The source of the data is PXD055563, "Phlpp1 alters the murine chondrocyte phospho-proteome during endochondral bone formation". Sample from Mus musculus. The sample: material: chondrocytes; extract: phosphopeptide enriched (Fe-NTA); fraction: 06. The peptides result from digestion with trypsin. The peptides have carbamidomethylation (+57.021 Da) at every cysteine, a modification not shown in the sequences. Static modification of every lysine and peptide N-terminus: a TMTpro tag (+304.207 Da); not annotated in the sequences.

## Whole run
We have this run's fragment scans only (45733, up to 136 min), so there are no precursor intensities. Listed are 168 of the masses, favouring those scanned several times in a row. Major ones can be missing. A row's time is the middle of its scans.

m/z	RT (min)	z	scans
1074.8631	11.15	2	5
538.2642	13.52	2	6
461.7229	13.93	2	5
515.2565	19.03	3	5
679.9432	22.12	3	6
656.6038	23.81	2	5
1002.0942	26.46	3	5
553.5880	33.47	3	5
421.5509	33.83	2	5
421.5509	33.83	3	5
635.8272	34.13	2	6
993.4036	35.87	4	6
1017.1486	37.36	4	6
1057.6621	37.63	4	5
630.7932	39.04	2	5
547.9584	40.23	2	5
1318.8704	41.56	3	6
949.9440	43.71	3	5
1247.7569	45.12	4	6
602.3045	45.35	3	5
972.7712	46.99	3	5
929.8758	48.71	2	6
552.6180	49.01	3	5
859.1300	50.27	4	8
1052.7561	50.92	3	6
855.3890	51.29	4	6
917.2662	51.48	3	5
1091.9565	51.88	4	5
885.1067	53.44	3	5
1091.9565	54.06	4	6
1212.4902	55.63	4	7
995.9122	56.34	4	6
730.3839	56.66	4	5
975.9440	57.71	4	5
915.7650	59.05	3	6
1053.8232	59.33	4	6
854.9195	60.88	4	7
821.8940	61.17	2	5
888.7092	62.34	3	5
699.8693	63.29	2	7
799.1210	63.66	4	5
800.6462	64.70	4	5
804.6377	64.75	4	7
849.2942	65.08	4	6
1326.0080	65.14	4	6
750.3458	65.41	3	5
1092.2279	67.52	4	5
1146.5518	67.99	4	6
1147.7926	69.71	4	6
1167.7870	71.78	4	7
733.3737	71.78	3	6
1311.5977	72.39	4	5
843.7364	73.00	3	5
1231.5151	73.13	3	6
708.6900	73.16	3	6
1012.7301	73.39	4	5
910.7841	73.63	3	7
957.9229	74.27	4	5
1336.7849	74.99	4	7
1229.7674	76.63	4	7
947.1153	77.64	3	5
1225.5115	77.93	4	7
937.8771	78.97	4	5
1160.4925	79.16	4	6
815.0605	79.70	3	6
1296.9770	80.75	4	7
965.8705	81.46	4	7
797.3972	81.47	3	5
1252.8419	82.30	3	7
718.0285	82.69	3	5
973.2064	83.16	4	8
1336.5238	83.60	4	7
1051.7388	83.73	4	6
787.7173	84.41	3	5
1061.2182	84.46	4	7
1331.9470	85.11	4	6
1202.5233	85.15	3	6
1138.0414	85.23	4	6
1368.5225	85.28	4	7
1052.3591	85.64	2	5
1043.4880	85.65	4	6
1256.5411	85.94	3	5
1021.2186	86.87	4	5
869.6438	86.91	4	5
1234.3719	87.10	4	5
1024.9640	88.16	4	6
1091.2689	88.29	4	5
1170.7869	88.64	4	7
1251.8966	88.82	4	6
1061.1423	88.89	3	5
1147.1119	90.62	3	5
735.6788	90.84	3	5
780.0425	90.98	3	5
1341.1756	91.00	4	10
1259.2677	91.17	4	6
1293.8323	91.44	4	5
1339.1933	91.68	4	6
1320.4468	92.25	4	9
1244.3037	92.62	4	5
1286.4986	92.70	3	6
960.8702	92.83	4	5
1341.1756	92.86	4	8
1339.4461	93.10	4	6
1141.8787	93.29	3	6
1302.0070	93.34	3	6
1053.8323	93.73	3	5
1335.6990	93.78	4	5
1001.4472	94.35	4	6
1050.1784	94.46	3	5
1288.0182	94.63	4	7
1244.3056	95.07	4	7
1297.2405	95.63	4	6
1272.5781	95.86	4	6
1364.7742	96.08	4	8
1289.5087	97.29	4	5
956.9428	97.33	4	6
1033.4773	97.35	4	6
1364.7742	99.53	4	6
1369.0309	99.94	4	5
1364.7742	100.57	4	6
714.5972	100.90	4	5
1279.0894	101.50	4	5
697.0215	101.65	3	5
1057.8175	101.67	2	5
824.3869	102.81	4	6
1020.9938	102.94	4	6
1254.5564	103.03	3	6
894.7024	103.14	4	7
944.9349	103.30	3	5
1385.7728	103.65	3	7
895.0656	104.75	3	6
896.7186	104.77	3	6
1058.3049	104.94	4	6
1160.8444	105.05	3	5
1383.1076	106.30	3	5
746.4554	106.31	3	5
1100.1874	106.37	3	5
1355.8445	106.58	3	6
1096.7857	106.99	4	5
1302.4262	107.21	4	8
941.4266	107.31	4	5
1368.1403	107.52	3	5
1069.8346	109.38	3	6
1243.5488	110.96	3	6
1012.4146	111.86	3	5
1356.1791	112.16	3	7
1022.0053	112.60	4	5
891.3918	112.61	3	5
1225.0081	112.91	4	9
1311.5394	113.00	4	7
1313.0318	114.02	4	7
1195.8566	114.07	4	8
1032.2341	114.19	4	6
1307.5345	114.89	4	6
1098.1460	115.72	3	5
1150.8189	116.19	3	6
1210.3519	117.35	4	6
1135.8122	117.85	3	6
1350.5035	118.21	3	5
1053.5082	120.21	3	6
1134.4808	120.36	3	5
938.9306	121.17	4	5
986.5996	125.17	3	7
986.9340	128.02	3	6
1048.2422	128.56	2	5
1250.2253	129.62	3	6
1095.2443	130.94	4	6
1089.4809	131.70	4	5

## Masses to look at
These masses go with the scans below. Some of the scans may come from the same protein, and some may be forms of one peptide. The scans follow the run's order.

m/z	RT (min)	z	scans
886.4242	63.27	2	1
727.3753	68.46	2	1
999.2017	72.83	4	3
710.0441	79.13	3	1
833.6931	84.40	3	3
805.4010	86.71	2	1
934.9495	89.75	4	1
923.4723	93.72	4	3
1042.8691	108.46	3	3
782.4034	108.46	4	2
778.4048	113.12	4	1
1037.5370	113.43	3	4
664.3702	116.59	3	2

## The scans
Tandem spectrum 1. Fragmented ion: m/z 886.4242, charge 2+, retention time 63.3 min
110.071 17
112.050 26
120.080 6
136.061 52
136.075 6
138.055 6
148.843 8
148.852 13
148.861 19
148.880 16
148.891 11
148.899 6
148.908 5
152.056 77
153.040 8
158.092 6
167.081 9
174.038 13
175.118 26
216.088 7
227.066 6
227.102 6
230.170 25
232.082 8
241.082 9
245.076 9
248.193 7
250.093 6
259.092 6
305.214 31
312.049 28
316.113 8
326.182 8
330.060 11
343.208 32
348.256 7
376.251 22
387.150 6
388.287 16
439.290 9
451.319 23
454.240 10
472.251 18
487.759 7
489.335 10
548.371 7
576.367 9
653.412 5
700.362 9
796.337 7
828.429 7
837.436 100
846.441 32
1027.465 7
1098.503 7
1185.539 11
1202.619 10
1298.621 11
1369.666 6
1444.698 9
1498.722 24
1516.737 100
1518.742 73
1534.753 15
Ions assigned:
y1	175.12
y3	343.21
y4	472.25
y6	700.36
b1	376.25
b2	489.34
b3	576.37
y1-17	158.09
y3-17	326.18
y4-18	454.24
y9-98	1027.47
y10-98	1098.50
y11-98	1185.54
y12-98	1298.62
b9-98	1202.62
a1	348.26
a3	548.37
prec-98^2+	837.44
intact tag	305.21
Proposed peptide: ALSAES(ph)EVEEPAR 0.99
Protein: Zinc finger protein 513 (Znf513, Q6PD29)

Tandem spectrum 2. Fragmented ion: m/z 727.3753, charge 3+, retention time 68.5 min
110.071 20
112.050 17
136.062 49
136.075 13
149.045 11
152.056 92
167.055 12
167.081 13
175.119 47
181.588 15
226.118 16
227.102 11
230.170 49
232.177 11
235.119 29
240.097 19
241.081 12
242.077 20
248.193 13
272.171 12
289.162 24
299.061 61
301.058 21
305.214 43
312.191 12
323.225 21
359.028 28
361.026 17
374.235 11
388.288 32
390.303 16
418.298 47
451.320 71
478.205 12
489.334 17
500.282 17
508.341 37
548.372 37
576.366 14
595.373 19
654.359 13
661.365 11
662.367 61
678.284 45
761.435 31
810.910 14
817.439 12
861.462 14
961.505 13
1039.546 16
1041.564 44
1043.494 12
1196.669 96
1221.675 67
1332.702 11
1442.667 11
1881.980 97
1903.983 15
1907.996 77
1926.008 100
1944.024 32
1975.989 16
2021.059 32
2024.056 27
Ions assigned:
y1	175.12
y2	289.16
y7	1221.68
b1	418.30
b2	489.33
b3	576.37
b6-98	861.46
a1	390.30
a3	548.37
intact tag	305.21
Proposed peptide: LASTS(ph)DIEEKENR 0.60 / LAST(ph)SDIEEKENR 0.40
Protein: Protein phosphatase 1 regulatory subunit 12A (Ppp1r12a, Q9DBR7)

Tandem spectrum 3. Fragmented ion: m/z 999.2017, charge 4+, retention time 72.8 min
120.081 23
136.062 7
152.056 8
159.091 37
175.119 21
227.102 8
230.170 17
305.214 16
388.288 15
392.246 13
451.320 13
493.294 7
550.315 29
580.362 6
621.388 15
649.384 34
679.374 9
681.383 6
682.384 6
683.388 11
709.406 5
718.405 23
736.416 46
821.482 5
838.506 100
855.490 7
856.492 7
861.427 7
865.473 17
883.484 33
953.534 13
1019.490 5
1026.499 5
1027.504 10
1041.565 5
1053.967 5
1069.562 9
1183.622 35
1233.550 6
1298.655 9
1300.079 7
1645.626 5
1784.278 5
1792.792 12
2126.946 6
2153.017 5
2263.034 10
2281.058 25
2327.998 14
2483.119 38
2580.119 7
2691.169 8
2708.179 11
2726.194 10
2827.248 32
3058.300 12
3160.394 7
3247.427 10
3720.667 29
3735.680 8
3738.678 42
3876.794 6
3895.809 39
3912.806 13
Ions assigned:
y1	175.12
y5	838.51
y6	953.53
y8	1183.62
b1	392.25
b2	493.29
b3	550.32
b4	649.38
b5	736.42
b6	883.48
b7	1069.56
y5-17	821.48
y15-98^2+	1019.49
y17-98	2281.06
y19-98	2483.12
y21-98	2726.19
y22-98	2827.25
y24-98	3160.39
y25-98	3247.43
b5-18	718.41
b6-18	865.47
b24-98	3058.30
a4	621.39
a6	855.49
a7	1041.57
immonium F	120.08
immonium W	159.09
intact tag	305.21
a6 13C	856.49
Proposed peptide: STGVSFWTQDSDENEQERQS(ph)DTEDGSSKR 0.85 / STGVSFWTQDS(ph)DENEQERQSDTEDGSSKR 0.10
Protein: Protein phosphatase 1 regulatory subunit 12A (Ppp1r12a, Q9DBR7)

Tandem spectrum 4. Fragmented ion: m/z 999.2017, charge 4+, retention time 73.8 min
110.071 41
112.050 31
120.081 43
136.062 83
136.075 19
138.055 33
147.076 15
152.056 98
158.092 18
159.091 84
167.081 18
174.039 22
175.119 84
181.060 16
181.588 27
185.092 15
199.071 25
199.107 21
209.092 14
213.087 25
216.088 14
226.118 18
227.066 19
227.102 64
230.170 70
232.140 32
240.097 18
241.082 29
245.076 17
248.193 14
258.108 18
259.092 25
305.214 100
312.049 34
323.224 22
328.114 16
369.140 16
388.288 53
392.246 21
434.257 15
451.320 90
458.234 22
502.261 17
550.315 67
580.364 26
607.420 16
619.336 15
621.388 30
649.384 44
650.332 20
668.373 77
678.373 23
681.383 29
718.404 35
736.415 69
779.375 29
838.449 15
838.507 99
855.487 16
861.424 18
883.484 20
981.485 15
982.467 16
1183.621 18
Ions assigned:
y1	175.12
y2	607.42
y5	838.51
y8	1183.62
b1	392.25
b3	550.32
b4	649.38
b5	736.42
b6	883.48
y1-17	158.09
b5-18	718.40
a4	621.39
a6	855.49
immonium F	120.08
immonium W	159.09
intact tag	305.21
Proposed peptide: STGVSFWTQDS(ph)DENEQERQSDTEDGSSKR 0.30 / STGVSFWT(ph)QDSDENEQERQSDTEDGSSKR 0.30 / STGVSFWTQDSDENEQERQS(ph)DTEDGSSKR 0.25
Protein: Protein phosphatase 1 regulatory subunit 12A (Ppp1r12a, Q9DBR7)

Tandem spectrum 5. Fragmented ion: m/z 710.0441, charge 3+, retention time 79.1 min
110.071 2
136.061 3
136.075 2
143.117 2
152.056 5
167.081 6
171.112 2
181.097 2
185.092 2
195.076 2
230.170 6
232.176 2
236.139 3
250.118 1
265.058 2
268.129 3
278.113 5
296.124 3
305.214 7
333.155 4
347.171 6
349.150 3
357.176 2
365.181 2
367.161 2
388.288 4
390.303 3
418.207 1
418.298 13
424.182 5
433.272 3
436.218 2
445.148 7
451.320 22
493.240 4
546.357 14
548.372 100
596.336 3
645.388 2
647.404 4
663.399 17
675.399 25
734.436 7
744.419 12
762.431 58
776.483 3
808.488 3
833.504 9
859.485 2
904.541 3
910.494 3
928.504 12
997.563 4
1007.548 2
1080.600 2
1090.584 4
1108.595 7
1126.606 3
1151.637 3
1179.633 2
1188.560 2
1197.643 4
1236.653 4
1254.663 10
Ions assigned:
y1	451.32
y2	548.37
y3	663.40
y4	776.48
y5	833.50
y6	904.54
b1	418.30
b2	546.36
b3	675.40
b4	762.43
b5	859.49
y3-18	645.39
b4-18	744.42
b6-98	928.50
b8-98	1126.61
b9-98	1197.64
b10-98	1254.66
a1	390.30
a3	647.40
a4	734.44
int. GI-28	143.12
int. SP-18	167.08
int. GI	171.11
int. SP	185.09
int. PS(ph)	265.06
int. AGID	357.18
intact tag	305.21
Proposed peptide: LQESPS(ph)PTAGIDPK 0.95
Protein: Forkhead box N2 (Foxn2, E9Q7L6)

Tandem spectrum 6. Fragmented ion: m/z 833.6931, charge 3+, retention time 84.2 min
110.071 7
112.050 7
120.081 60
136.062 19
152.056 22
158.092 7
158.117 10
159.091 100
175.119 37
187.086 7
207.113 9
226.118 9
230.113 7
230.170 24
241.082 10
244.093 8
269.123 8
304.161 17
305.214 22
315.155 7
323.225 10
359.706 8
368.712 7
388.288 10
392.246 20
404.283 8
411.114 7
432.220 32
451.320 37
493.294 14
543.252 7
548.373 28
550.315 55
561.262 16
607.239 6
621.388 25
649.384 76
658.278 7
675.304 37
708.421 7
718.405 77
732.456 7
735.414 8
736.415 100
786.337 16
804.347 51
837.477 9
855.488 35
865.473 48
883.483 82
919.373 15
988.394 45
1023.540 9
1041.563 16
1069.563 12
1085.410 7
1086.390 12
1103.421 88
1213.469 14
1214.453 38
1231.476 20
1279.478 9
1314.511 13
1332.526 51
Compared with scan 3, this peptide measures about 1494.72 Da lighter. Recurring here: that scan's b1, b2, b3, b4, b5, b6, b7 and y1.
Ions assigned:
y1	175.12
y2	304.16
y3	432.22
y4	561.26
y5	675.30
y6	804.35
y7	919.37
b1	392.25
b2	493.29
b3	550.32
b4	649.38
b5	736.42
b6	883.48
b7	1069.56
y1-17	158.09
y4-18	543.25
y5-17	658.28
y6-18	786.34
y8-98	988.39
y9-98	1103.42
y10-98	1231.48
y11-98	1332.53
b5-18	718.41
b6-18	865.47
a4	621.39
a5	708.42
a6	855.49
a7	1041.56
int. TQ	230.11
int. QD	244.09
immonium F	120.08
immonium W	159.09
intact tag	305.21
Proposed peptide: STGVSFWTQDS(ph)DENEQER 0.99
Protein: Protein phosphatase 1 regulatory subunit 12A (Ppp1r12a, Q9DBR7)

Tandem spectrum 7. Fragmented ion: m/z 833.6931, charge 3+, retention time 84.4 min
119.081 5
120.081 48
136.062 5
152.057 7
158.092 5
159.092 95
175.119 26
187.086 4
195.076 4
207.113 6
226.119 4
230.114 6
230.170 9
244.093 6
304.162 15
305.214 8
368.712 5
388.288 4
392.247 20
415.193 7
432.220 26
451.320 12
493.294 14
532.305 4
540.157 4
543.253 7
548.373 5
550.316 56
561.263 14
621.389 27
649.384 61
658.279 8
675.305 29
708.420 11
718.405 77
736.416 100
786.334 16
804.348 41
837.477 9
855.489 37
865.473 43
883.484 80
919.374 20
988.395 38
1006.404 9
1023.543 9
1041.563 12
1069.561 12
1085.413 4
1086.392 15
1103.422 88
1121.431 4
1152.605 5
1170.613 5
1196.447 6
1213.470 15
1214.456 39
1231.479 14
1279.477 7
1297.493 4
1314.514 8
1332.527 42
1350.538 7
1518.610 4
Same precursor as scan 6 and at about the same time. Recurring here: scan 6's b7, y1, y2, y3, y4, y5, y6 and y7.
Ions assigned:
y1	175.12
y2	304.16
y3	432.22
y4	561.26
y5	675.31
y6	804.35
y7	919.37
b1	392.25
b2	493.29
b3	550.32
b4	649.38
b5	736.42
b6	883.48
b7	1069.56
b8	1170.61
y1-17	158.09
y3-17	415.19
y4-18	543.25
y5-17	658.28
y6-18	786.33
y8-98	988.40
y9-98	1103.42
y10-98	1231.48
y11-98	1332.53
y12-98	1518.61
b3-18	532.31
b5-18	718.41
b6-18	865.47
b8-18	1152.61
a4	621.39
a5	708.42
a6	855.49
a7	1041.56
int. TQ	230.11
int. QD	244.09
immonium F	120.08
immonium W	159.09
intact tag	305.21
Proposed peptide: STGVSFWTQDS(ph)DENEQER 0.99
Protein: Protein phosphatase 1 regulatory subunit 12A (Ppp1r12a, Q9DBR7)

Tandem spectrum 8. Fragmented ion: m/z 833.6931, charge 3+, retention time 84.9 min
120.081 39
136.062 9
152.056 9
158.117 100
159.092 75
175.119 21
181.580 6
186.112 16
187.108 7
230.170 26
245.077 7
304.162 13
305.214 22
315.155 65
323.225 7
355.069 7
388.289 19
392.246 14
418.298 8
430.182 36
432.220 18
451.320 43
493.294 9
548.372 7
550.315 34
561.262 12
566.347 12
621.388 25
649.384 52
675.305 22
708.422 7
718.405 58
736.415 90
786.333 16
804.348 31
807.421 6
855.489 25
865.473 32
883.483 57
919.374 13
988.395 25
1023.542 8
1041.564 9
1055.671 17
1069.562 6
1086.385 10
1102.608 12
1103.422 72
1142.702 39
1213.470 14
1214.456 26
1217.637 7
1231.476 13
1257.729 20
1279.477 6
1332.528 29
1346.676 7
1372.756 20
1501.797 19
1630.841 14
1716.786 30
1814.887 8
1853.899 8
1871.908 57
The same precursor as scan 6. The peaks in common include scan 6's b7, y1, y2, y3, y4, y5, y6 and y7.
Ions assigned:
y1	175.12
y2	304.16
y3	432.22
y4	561.26
y5	675.31
y6	804.35
y7	919.37
b1	392.25
b2	493.29
b3	550.32
b4	649.38
b5	736.42
b6	883.48
b7	1069.56
y6-18	786.33
y8-98	988.40
y9-98	1103.42
y10-98	1231.48
y11-98	1332.53
b5-18	718.41
b6-18	865.47
a4	621.39
a5	708.42
a6	855.49
a7	1041.56
int. VS	187.11
int. DE	245.08
immonium F	120.08
immonium W	159.09
intact tag	305.21
Proposed peptide: STGVSFWTQDS(ph)DENEQER 0.99
Protein: Protein phosphatase 1 regulatory subunit 12A (Ppp1r12a, Q9DBR7)

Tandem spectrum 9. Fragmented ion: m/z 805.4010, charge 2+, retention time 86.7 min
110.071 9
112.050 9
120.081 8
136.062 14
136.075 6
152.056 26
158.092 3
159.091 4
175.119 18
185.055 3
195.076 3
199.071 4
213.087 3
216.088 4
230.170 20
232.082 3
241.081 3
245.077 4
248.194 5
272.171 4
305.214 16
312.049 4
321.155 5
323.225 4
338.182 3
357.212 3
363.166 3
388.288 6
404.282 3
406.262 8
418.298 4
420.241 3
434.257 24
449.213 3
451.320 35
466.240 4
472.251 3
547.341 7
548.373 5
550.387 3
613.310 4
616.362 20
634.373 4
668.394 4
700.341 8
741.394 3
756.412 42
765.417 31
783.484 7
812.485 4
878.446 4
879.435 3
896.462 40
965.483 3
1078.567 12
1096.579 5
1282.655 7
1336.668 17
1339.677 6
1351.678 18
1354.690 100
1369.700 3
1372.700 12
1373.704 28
Ions assigned:
y1	175.12
y2	338.18
y3	466.24
y4	613.31
y5	700.34
y7	896.46
b1	434.26
b2	547.34
y1-17	158.09
y2-17	321.16
y3-17	449.21
y7-18	878.45
y7-17	879.44
y8-98	965.48
y9-98	1078.57
b3-98	616.36
b5-98	812.49
a1	406.26
prec-98^2+	756.41
int. SFQ	363.17
immonium F	120.08
immonium Y	136.08
intact tag	305.21
Proposed peptide: ELS(ph)PVSFQYR 0.99
Protein: RWD domain-containing protein 4 (Rwdd4, Q9CPR1)

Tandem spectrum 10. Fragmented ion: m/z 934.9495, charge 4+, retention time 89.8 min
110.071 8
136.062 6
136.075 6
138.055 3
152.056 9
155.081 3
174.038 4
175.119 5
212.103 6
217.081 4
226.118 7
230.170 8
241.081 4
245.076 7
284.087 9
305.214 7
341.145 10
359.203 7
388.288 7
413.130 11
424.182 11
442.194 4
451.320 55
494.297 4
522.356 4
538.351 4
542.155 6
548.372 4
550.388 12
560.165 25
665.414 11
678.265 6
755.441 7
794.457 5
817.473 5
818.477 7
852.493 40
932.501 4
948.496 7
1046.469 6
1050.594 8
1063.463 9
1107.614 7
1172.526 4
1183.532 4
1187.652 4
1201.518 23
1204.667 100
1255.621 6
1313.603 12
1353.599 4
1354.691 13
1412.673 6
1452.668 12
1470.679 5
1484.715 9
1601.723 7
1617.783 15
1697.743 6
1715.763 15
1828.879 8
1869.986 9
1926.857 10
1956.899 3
Ions assigned:
y1	175.12
y3	359.20
y7	755.44
y8	852.49
y10	1050.59
y11	1107.61
y12	1204.67
b7	1046.47
b8	1183.53
b11	1470.68
b12	1601.72
b13	1715.76
b15	1926.86
y12-17	1187.65
b7-98	948.50
b10-18	1353.60
b11-18	1452.67
b13-98	1617.78
b13-18	1697.74
b15-98	1828.88
int. PG	155.08
int. NP	212.10
int. DT	217.08
int. PQ	226.12
int. PQD	341.15
int. PQDT	442.19
int. PPSVL	494.30
immonium H	110.07
immonium Y	136.08
intact tag	305.21
Proposed peptide: TSSDS(ph)ALHTSVMNPNPQDTYPGPTPPSVLPSR isolated at M+2 0.30 / TS(ph)SDSALHTSVMNPNPQDTYPGPTPPSVLPSR isolated at M+2 0.30 / TSS(ph)DSALHTSVMNPNPQDTYPGPTPPSVLPSR isolated at M+2 0.25 / T(ph)SSDSALHTSVMNPNPQDTYPGPTPPSVLPSR isolated at M+2 0.05
Protein: CREB-regulated transcription coactivator 2 (Crtc2, Q3U182)

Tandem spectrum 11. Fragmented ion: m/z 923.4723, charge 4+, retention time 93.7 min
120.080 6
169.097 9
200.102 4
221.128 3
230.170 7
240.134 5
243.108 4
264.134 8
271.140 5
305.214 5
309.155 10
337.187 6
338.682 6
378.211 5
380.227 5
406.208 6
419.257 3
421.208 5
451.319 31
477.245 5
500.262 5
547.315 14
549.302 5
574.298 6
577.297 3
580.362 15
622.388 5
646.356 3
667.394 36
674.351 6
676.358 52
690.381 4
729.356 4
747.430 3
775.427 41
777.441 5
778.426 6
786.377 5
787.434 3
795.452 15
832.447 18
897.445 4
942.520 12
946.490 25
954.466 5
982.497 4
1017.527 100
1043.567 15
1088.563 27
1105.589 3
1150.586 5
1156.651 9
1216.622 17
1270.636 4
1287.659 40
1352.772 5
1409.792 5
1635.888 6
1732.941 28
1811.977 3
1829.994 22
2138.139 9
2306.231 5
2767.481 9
Ions assigned:
y1	451.32
y2	580.36
y3	667.39
y4	795.45
y5	942.52
y6	1043.57
y7	1156.65
y9	1352.77
y10	1409.79
y12	1635.89
y13	1732.94
y14	1829.99
b2	419.26
b3	547.32
b4	676.36
b5	775.43
b6	832.45
b7	946.49
b8	1017.53
b9	1088.56
b10	1216.62
b11	1287.66
y4-18	777.44
y4-17	778.43
y14-18	1811.98
y18-98	2138.14
y20-98	2306.23
b11-17	1270.64
a5	747.43
int. AP	169.10
int. AQ	200.10
int. APA	240.13
int. GNA	243.11
int. VGN	271.14
int. APAP	337.19
int. PPPE	421.21
int. PPEGPV	577.30
immonium F	120.08
intact tag	305.21
Proposed peptide: GGQEVGNAAQAPAPAAS(ph)PPPEGPVLTFQSEK 0.99
Protein: Menin (Men1, O88559)

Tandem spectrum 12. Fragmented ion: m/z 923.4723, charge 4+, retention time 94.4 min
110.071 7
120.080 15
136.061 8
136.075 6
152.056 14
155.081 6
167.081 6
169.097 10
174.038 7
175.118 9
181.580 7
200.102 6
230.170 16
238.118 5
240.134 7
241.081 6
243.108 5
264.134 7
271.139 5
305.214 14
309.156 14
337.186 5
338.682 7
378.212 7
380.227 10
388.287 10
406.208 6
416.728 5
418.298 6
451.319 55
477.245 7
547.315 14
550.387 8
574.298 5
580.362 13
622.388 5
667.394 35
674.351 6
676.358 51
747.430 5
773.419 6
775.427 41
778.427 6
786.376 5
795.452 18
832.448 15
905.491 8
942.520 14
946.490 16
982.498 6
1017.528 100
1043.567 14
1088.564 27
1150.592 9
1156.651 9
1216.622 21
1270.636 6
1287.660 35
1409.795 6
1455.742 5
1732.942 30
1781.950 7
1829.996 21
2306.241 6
The same precursor as scan 11. Shared peaks include that scan's y3, y4, y5, y6, y7, y10, y13 and y14.
Ions assigned:
y1	451.32
y2	580.36
y3	667.39
y4	795.45
y5	942.52
y6	1043.57
y7	1156.65
y10	1409.80
y13	1732.94
y14	1830.00
b3	547.32
b4	676.36
b5	775.43
b6	832.45
b7	946.49
b8	1017.53
b9	1088.56
b10	1216.62
b11	1287.66
b13	1455.74
y4-17	778.43
y20-98	2306.24
b11-17	1270.64
a5	747.43
int. GP	155.08
int. AP	169.10
int. AQ	200.10
int. APA	240.13
int. GNA	243.11
int. VGN	271.14
int. APAP	337.19
immonium F	120.08
intact tag	305.21
Proposed peptide: GGQEVGNAAQAPAPAAS(ph)PPPEGPVLTFQSEK 0.99
Protein: Menin (Men1, O88559)

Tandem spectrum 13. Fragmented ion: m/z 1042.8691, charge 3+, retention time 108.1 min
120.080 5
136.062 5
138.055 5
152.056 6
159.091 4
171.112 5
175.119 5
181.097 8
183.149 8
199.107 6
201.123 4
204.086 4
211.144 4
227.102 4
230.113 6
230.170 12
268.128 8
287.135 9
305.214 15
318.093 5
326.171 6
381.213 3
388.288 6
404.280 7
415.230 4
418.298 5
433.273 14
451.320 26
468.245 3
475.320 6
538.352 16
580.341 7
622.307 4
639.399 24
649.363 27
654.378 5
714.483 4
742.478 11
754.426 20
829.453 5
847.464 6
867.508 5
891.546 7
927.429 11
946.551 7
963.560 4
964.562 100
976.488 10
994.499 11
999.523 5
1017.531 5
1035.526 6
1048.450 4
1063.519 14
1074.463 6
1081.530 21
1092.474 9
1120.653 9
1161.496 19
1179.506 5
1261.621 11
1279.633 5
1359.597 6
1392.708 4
Ions assigned:
y1	451.32
y2	538.35
y3	639.40
y4	754.43
y5	867.51
y6	964.56
y8	1120.65
b1	433.27
b2	580.34
b6	1092.47
b7	1179.51
y6-18	946.55
b3-98	649.36
b5-98	847.46
b5-18	927.43
b6-98	994.50
b6-18	1074.46
b7-98	1081.53
b7-18	1161.50
b9-98	1279.63
b9-18	1359.60
b10-98	1392.71
int. PT-28	171.11
int. PT-18	181.10
int. PL-28	183.15
int. PT	199.11
int. LS	201.12
int. PL	211.14
int. TQ	230.11
int. TQG	287.14
int. PLD	326.17
immonium F	120.08
intact tag	305.21
Proposed peptide: QFS(ph)PTM(ox)SPTLSSITQGVPLDTSK 0.99
Protein: CREB-regulated transcription coactivator 2 (Crtc2, Q3U182)

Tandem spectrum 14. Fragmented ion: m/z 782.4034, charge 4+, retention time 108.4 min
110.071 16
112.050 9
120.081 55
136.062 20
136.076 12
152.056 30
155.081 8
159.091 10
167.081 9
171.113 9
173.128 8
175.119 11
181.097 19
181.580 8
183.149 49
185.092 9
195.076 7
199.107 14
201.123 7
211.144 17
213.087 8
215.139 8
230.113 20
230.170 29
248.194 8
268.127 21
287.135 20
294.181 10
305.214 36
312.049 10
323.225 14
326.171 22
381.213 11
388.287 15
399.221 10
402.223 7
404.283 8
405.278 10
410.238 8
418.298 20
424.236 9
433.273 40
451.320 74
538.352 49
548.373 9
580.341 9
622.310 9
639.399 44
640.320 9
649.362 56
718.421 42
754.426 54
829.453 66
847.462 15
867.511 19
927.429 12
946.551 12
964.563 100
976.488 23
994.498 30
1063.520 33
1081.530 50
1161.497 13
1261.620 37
The same neutral mass as scan 13, in a different charge state and at about the same time. Shared peaks include that scan's b1, b2, y1, y2, y3, y4, y5 and y6.
Ions assigned:
y1	451.32
y2	538.35
y3	639.40
y4	754.43
y5	867.51
y6	964.56
b1	433.27
b2	580.34
y6-18	946.55
b3-98	649.36
b5-98	847.46
b5-18	927.43
b6-98	994.50
b7-98	1081.53
b7-18	1161.50
a1	405.28
int. SP-18	167.08
int. PT-28	171.11
int. LS-28	173.13
int. PT-18	181.10
int. PL-28	183.15
int. SP	185.09
int. PT	199.11
int. LS	201.12
int. PL	211.14
int. TL	215.14
int. TQ	230.11
int. TQG	287.14
int. PLD	326.17
int. SPTL	399.22
immonium F	120.08
intact tag	305.21
Proposed peptide: QFS(ph)PTM(ox)SPTLSSITQGVPLDTSK 0.99
Protein: CREB-regulated transcription coactivator 2 (Crtc2, Q3U182)

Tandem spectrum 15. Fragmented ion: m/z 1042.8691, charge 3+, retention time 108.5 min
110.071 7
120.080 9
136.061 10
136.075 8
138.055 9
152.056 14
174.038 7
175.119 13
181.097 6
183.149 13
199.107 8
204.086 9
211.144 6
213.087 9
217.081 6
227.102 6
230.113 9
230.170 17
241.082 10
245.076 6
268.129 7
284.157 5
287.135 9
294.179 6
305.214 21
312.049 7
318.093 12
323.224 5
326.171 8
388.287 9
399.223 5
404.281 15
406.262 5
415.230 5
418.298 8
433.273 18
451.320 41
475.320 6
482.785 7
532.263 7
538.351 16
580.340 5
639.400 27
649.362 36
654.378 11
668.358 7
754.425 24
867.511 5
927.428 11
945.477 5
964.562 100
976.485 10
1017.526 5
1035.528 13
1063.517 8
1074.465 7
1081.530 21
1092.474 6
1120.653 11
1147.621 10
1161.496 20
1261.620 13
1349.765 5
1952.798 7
The same precursor as scan 13 and at about the same time. Shared peaks include that scan's b6, y1, y2, y3, y4, y5, y6 and y8.
Ions assigned:
y1	451.32
y2	538.35
y3	639.40
y4	754.43
y5	867.51
y6	964.56
y6^2+	482.79
y8	1120.65
y10	1349.77
b1	433.27
b2	580.34
b6	1092.47
b3-98	649.36
b5-18	927.43
b6-18	1074.47
b7-98	1081.53
b7-18	1161.50
int. PT-18	181.10
int. PL-28	183.15
int. PT	199.11
int. PL	211.14
int. DT	217.08
int. TQ	230.11
int. TQG	287.14
int. PLD	326.17
int. SPTL	399.22
immonium F	120.08
intact tag	305.21
Proposed peptide: QFS(ph)PTM(ox)SPTLSSITQGVPLDTSK 0.99
Protein: CREB-regulated transcription coactivator 2 (Crtc2, Q3U182)

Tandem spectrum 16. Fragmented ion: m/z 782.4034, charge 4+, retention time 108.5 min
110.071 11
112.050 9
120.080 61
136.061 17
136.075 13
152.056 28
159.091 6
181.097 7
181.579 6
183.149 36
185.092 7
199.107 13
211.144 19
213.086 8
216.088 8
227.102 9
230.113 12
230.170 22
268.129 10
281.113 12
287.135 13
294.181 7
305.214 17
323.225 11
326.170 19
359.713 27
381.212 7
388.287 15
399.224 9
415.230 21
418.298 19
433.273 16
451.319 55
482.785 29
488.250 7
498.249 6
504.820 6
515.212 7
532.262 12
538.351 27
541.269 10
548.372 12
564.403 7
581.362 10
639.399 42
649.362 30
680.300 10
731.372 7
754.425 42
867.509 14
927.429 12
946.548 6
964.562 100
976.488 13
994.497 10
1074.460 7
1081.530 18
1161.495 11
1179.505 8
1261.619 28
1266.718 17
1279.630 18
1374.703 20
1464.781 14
Same precursor as scan 14 and at about the same time. The peaks in common include scan 14's b1, y1, y2, y3, y4, y5 and y6.
Ions assigned:
y1	451.32
y2	538.35
y3	639.40
y4	754.43
y5	867.51
y6	964.56
y6^2+	482.79
b1	433.27
b7	1179.51
y6-18	946.55
b3-98	649.36
b5-18	927.43
b6-98	994.50
b6-18	1074.46
b7-98	1081.53
b7-18	1161.50
b9-98	1279.63
int. PT-18	181.10
int. PL-28	183.15
int. SP	185.09
int. PT	199.11
int. PL	211.14
int. TQ	230.11
int. TQG	287.14
int. PLD	326.17
int. SPTL	399.22
immonium F	120.08
intact tag	305.21
Proposed peptide: QFS(ph)PTM(ox)SPTLSSITQGVPLDTSK 0.99
Protein: CREB-regulated transcription coactivator 2 (Crtc2, Q3U182)

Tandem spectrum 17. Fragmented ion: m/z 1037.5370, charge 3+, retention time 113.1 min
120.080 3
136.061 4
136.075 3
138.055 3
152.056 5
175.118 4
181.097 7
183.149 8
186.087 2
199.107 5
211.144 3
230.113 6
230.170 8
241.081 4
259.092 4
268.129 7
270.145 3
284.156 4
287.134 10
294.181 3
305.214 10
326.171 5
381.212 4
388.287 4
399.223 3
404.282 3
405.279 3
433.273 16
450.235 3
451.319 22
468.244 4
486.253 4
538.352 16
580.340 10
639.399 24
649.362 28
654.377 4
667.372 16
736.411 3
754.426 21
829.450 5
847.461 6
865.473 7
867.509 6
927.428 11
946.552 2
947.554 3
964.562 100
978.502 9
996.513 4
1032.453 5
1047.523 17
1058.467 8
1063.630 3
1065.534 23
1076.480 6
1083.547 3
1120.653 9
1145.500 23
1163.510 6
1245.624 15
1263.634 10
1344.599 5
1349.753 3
Against scan 14, the neutral mass is about 16.00 Da lighter. Recurring here: scan 14's b1, b2, y1, y2, y3, y4, y5 and y6.
Ions assigned:
y1	451.32
y2	538.35
y3	639.40
y4	754.43
y5	867.51
y6	964.56
y7	1063.63
y8	1120.65
y10	1349.75
b1	433.27
b2	580.34
b6	1076.48
b7	1163.51
y4-18	736.41
y6-18	946.55
b3-98	649.36
b5-98	847.46
b5-18	927.43
b6-98	978.50
b6-18	1058.47
b7-98	1065.53
b7-18	1145.50
b9-98	1263.63
a1	405.28
int. PT-18	181.10
int. PL-28	183.15
int. QG	186.09
int. PT	199.11
int. PL	211.14
int. TQ	230.11
int. TQG	287.13
int. PLD	326.17
int. SPTL	399.22
int. PTLSS	486.25
immonium F	120.08
intact tag	305.21
y6-18 13C	947.55
Proposed peptide: QFS(ph)PTMSPTLSSITQGVPLDTSK 0.70 / QFSPTMS(ph)PTLSSITQGVPLDTSK 0.20
Protein: CREB-regulated transcription coactivator 2 (Crtc2, Q3U182)

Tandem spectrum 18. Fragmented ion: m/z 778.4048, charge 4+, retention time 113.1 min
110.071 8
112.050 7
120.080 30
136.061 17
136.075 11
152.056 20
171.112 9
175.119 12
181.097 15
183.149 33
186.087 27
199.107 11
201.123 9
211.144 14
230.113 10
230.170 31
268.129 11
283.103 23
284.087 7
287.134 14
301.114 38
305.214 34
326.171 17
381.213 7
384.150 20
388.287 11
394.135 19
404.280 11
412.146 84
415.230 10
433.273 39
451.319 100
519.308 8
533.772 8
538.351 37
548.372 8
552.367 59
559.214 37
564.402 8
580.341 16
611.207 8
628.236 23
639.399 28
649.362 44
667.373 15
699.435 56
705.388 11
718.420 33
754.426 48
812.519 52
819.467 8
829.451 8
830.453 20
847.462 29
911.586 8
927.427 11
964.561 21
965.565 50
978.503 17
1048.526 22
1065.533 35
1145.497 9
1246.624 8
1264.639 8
Compared with scan 14, this peptide measures about 15.99 Da lighter. The peaks in common include scan 14's b1, b2, y1, y2, y3, y4 and y6.
Ions assigned:
y1	451.32
y2	538.35
y3	639.40
y4	754.43
y6	964.56
b1	433.27
b2	580.34
b3-98	649.36
b5-98	847.46
b5-18	927.43
b6-98	978.50
b7-98	1065.53
b7-18	1145.50
int. TQG	287.13
int. PLD	326.17
immonium F	120.08
intact tag	305.21
Proposed peptide: QFS(ph)PTMSPTLSSITQGVPLDTSK 0.75 / QFSPT(ph)MSPTLSSITQGVPLDTSK 0.15 / QFSPTMS(ph)PTLSSITQGVPLDTSK 0.10
Protein: CREB-regulated transcription coactivator 2 (Crtc2, Q3U182)

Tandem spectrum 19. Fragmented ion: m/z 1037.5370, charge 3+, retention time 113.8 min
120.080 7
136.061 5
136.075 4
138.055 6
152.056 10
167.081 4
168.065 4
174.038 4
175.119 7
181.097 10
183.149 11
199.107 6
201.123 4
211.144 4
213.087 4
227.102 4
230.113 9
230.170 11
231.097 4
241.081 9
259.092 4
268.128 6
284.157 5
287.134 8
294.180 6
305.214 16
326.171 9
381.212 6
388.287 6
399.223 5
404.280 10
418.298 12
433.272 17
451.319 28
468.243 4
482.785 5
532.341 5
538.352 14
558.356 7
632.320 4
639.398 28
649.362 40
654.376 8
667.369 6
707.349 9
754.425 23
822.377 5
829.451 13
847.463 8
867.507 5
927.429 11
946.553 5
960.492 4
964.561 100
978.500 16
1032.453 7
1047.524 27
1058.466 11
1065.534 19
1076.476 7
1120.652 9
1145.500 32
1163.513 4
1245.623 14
Compared with scan 14, the neutral mass is about 16.00 Da lighter. Recurring here: scan 14's b1, y1, y2, y3, y4, y5 and y6.
Ions assigned:
y1	451.32
y2	538.35
y3	639.40
y4	754.43
y5	867.51
y6	964.56
y6^2+	482.79
y8	1120.65
b1	433.27
b6	1076.48
b7	1163.51
y6-18	946.55
b3-98	649.36
b5-98	847.46
b5-18	927.43
b6-98	978.50
b6-18	1058.47
b7-98	1065.53
b7-18	1145.50
int. PT-18	181.10
int. PL-28	183.15
int. PT	199.11
int. LS	201.12
int. PL	211.14
int. TQ	230.11
int. TQG	287.13
int. PLD	326.17
int. SPTL	399.22
immonium F	120.08
intact tag	305.21
Proposed peptide: QFS(ph)PTMSPTLSSITQGVPLDTSK 0.98
Protein: CREB-regulated transcription coactivator 2 (Crtc2, Q3U182)

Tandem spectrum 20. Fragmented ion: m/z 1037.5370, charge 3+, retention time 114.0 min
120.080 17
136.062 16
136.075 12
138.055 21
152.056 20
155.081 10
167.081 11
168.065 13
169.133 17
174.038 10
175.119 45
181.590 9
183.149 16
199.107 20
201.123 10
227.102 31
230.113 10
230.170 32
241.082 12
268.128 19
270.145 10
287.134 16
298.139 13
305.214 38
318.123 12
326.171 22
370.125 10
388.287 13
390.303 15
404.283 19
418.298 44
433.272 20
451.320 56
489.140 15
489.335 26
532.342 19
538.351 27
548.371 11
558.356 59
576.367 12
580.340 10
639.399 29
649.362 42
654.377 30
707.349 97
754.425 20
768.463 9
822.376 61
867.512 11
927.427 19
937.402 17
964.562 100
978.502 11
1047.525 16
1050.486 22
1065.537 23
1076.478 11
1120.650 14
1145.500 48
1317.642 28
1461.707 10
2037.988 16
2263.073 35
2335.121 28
Same precursor as scan 19 and at about the same time. The peaks in common include scan 19's b6, y1, y2, y3, y4, y5, y6 and y8.
Ions assigned:
y1	451.32
y2	538.35
y3	639.40
y4	754.43
y5	867.51
y6	964.56
y8	1120.65
b1	433.27
b2	580.34
b6	1076.48
b3-98	649.36
b5-18	927.43
b6-98	978.50
b7-98	1065.54
b7-18	1145.50
int. TQG	287.13
int. PLD	326.17
immonium F	120.08
intact tag	305.21
Proposed peptide: QFS(ph)PTMSPTLSSITQGVPLDTSK 0.99
Protein: CREB-regulated transcription coactivator 2 (Crtc2, Q3U182)

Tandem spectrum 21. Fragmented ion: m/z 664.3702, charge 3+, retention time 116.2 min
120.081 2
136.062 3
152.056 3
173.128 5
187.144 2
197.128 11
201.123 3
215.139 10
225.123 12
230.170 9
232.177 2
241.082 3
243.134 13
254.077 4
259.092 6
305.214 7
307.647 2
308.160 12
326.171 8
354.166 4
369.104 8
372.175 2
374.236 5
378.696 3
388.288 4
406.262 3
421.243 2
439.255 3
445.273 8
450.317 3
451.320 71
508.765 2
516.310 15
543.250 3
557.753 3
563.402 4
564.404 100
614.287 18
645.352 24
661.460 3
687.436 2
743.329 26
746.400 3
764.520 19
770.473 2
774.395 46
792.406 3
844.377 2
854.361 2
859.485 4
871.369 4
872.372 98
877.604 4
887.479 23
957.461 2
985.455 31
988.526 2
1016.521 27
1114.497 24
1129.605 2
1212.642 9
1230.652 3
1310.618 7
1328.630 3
Ions assigned:
y1	451.32
y2	564.40
y4	764.52
y5	877.60
b2	543.25
b3	614.29
b4	743.33
b5	872.37
b6	985.46
b7	1114.50
b9	1328.63
b2-98	445.27
b3-98	516.31
b4-98	645.35
b5-98	774.40
b5-18	854.36
b6-98	887.48
b7-98	1016.52
b8-98	1129.61
b9-98	1230.65
b9-18	1310.62
a5	844.38
a6	957.46
int. TV-28	173.13
int. LT-28	187.14
int. LT-18	197.13
int. TV	201.12
int. LT	215.14
int. EL-18	225.12
int. EE-18	241.08
int. EL	243.13
int. EE	259.09
int. EEL-18	354.17
int. EEL	372.18
intact tag	305.21
Proposed peptide: S(ph)AAEELELTVLK 0.99
Protein: Alpha-catulin (Ctnnal1, O88327)

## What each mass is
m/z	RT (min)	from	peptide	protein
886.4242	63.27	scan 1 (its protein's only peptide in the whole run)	ALSAES(ph)EVEEPAR	Znf513 (rests on one peptide)
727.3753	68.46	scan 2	LASTS(ph)DIEEKENR (site uncertain)	Ppp1r12a
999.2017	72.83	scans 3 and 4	STGVSFWTQDSDENEQERQS(ph)DTEDGSSKR (site uncertain)	Ppp1r12a
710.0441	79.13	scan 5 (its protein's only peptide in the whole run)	LQESPS(ph)PTAGIDPK	Foxn2 (rests on one peptide)
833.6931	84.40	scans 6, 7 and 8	STGVSFWTQDS(ph)DENEQER	Ppp1r12a
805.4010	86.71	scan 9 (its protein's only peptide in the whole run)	ELS(ph)PVSFQYR	Rwdd4 (rests on one peptide)
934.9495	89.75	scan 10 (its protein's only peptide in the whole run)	TSSDS(ph)ALHTSVMNPNPQDTYPGPTPPSVLPSR isolated at M+2 (site uncertain)	Crtc2 (rests on one peptide)
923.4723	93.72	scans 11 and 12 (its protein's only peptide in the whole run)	GGQEVGNAAQAPAPAAS(ph)PPPEGPVLTFQSEK	Men1 (rests on one peptide)
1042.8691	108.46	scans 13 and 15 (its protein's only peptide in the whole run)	QFS(ph)PTM(ox)SPTLSSITQGVPLDTSK	Crtc2 (rests on one peptide)
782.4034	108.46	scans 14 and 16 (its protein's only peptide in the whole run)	QFS(ph)PTM(ox)SPTLSSITQGVPLDTSK	Crtc2 (rests on one peptide)
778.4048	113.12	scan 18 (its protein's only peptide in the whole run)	QFS(ph)PTMSPTLSSITQGVPLDTSK (site uncertain)	Crtc2 (rests on one peptide)
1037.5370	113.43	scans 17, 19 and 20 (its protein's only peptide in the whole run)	QFS(ph)PTMSPTLSSITQGVPLDTSK	Crtc2 (rests on one peptide)
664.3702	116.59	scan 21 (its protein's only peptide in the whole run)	S(ph)AAEELELTVLK	Ctnnal1 (rests on one peptide)

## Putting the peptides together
- Scans 2, 3, 4, 6, 7 and 8: 3 peptides of Protein phosphatase 1 regulatory subunit 12A (Ppp1r12a, Q9DBR7). These scans cover residues 505-517 and 851-879 of its 1029 residues.
- Scans 10, 13, 14, 15, 16, 17, 18, 19 and 20: 2 peptides of CREB-regulated transcription coactivator 2 (Crtc2, Q3U182). These scans cover residues 169-200 and 455-477 of its 692 residues.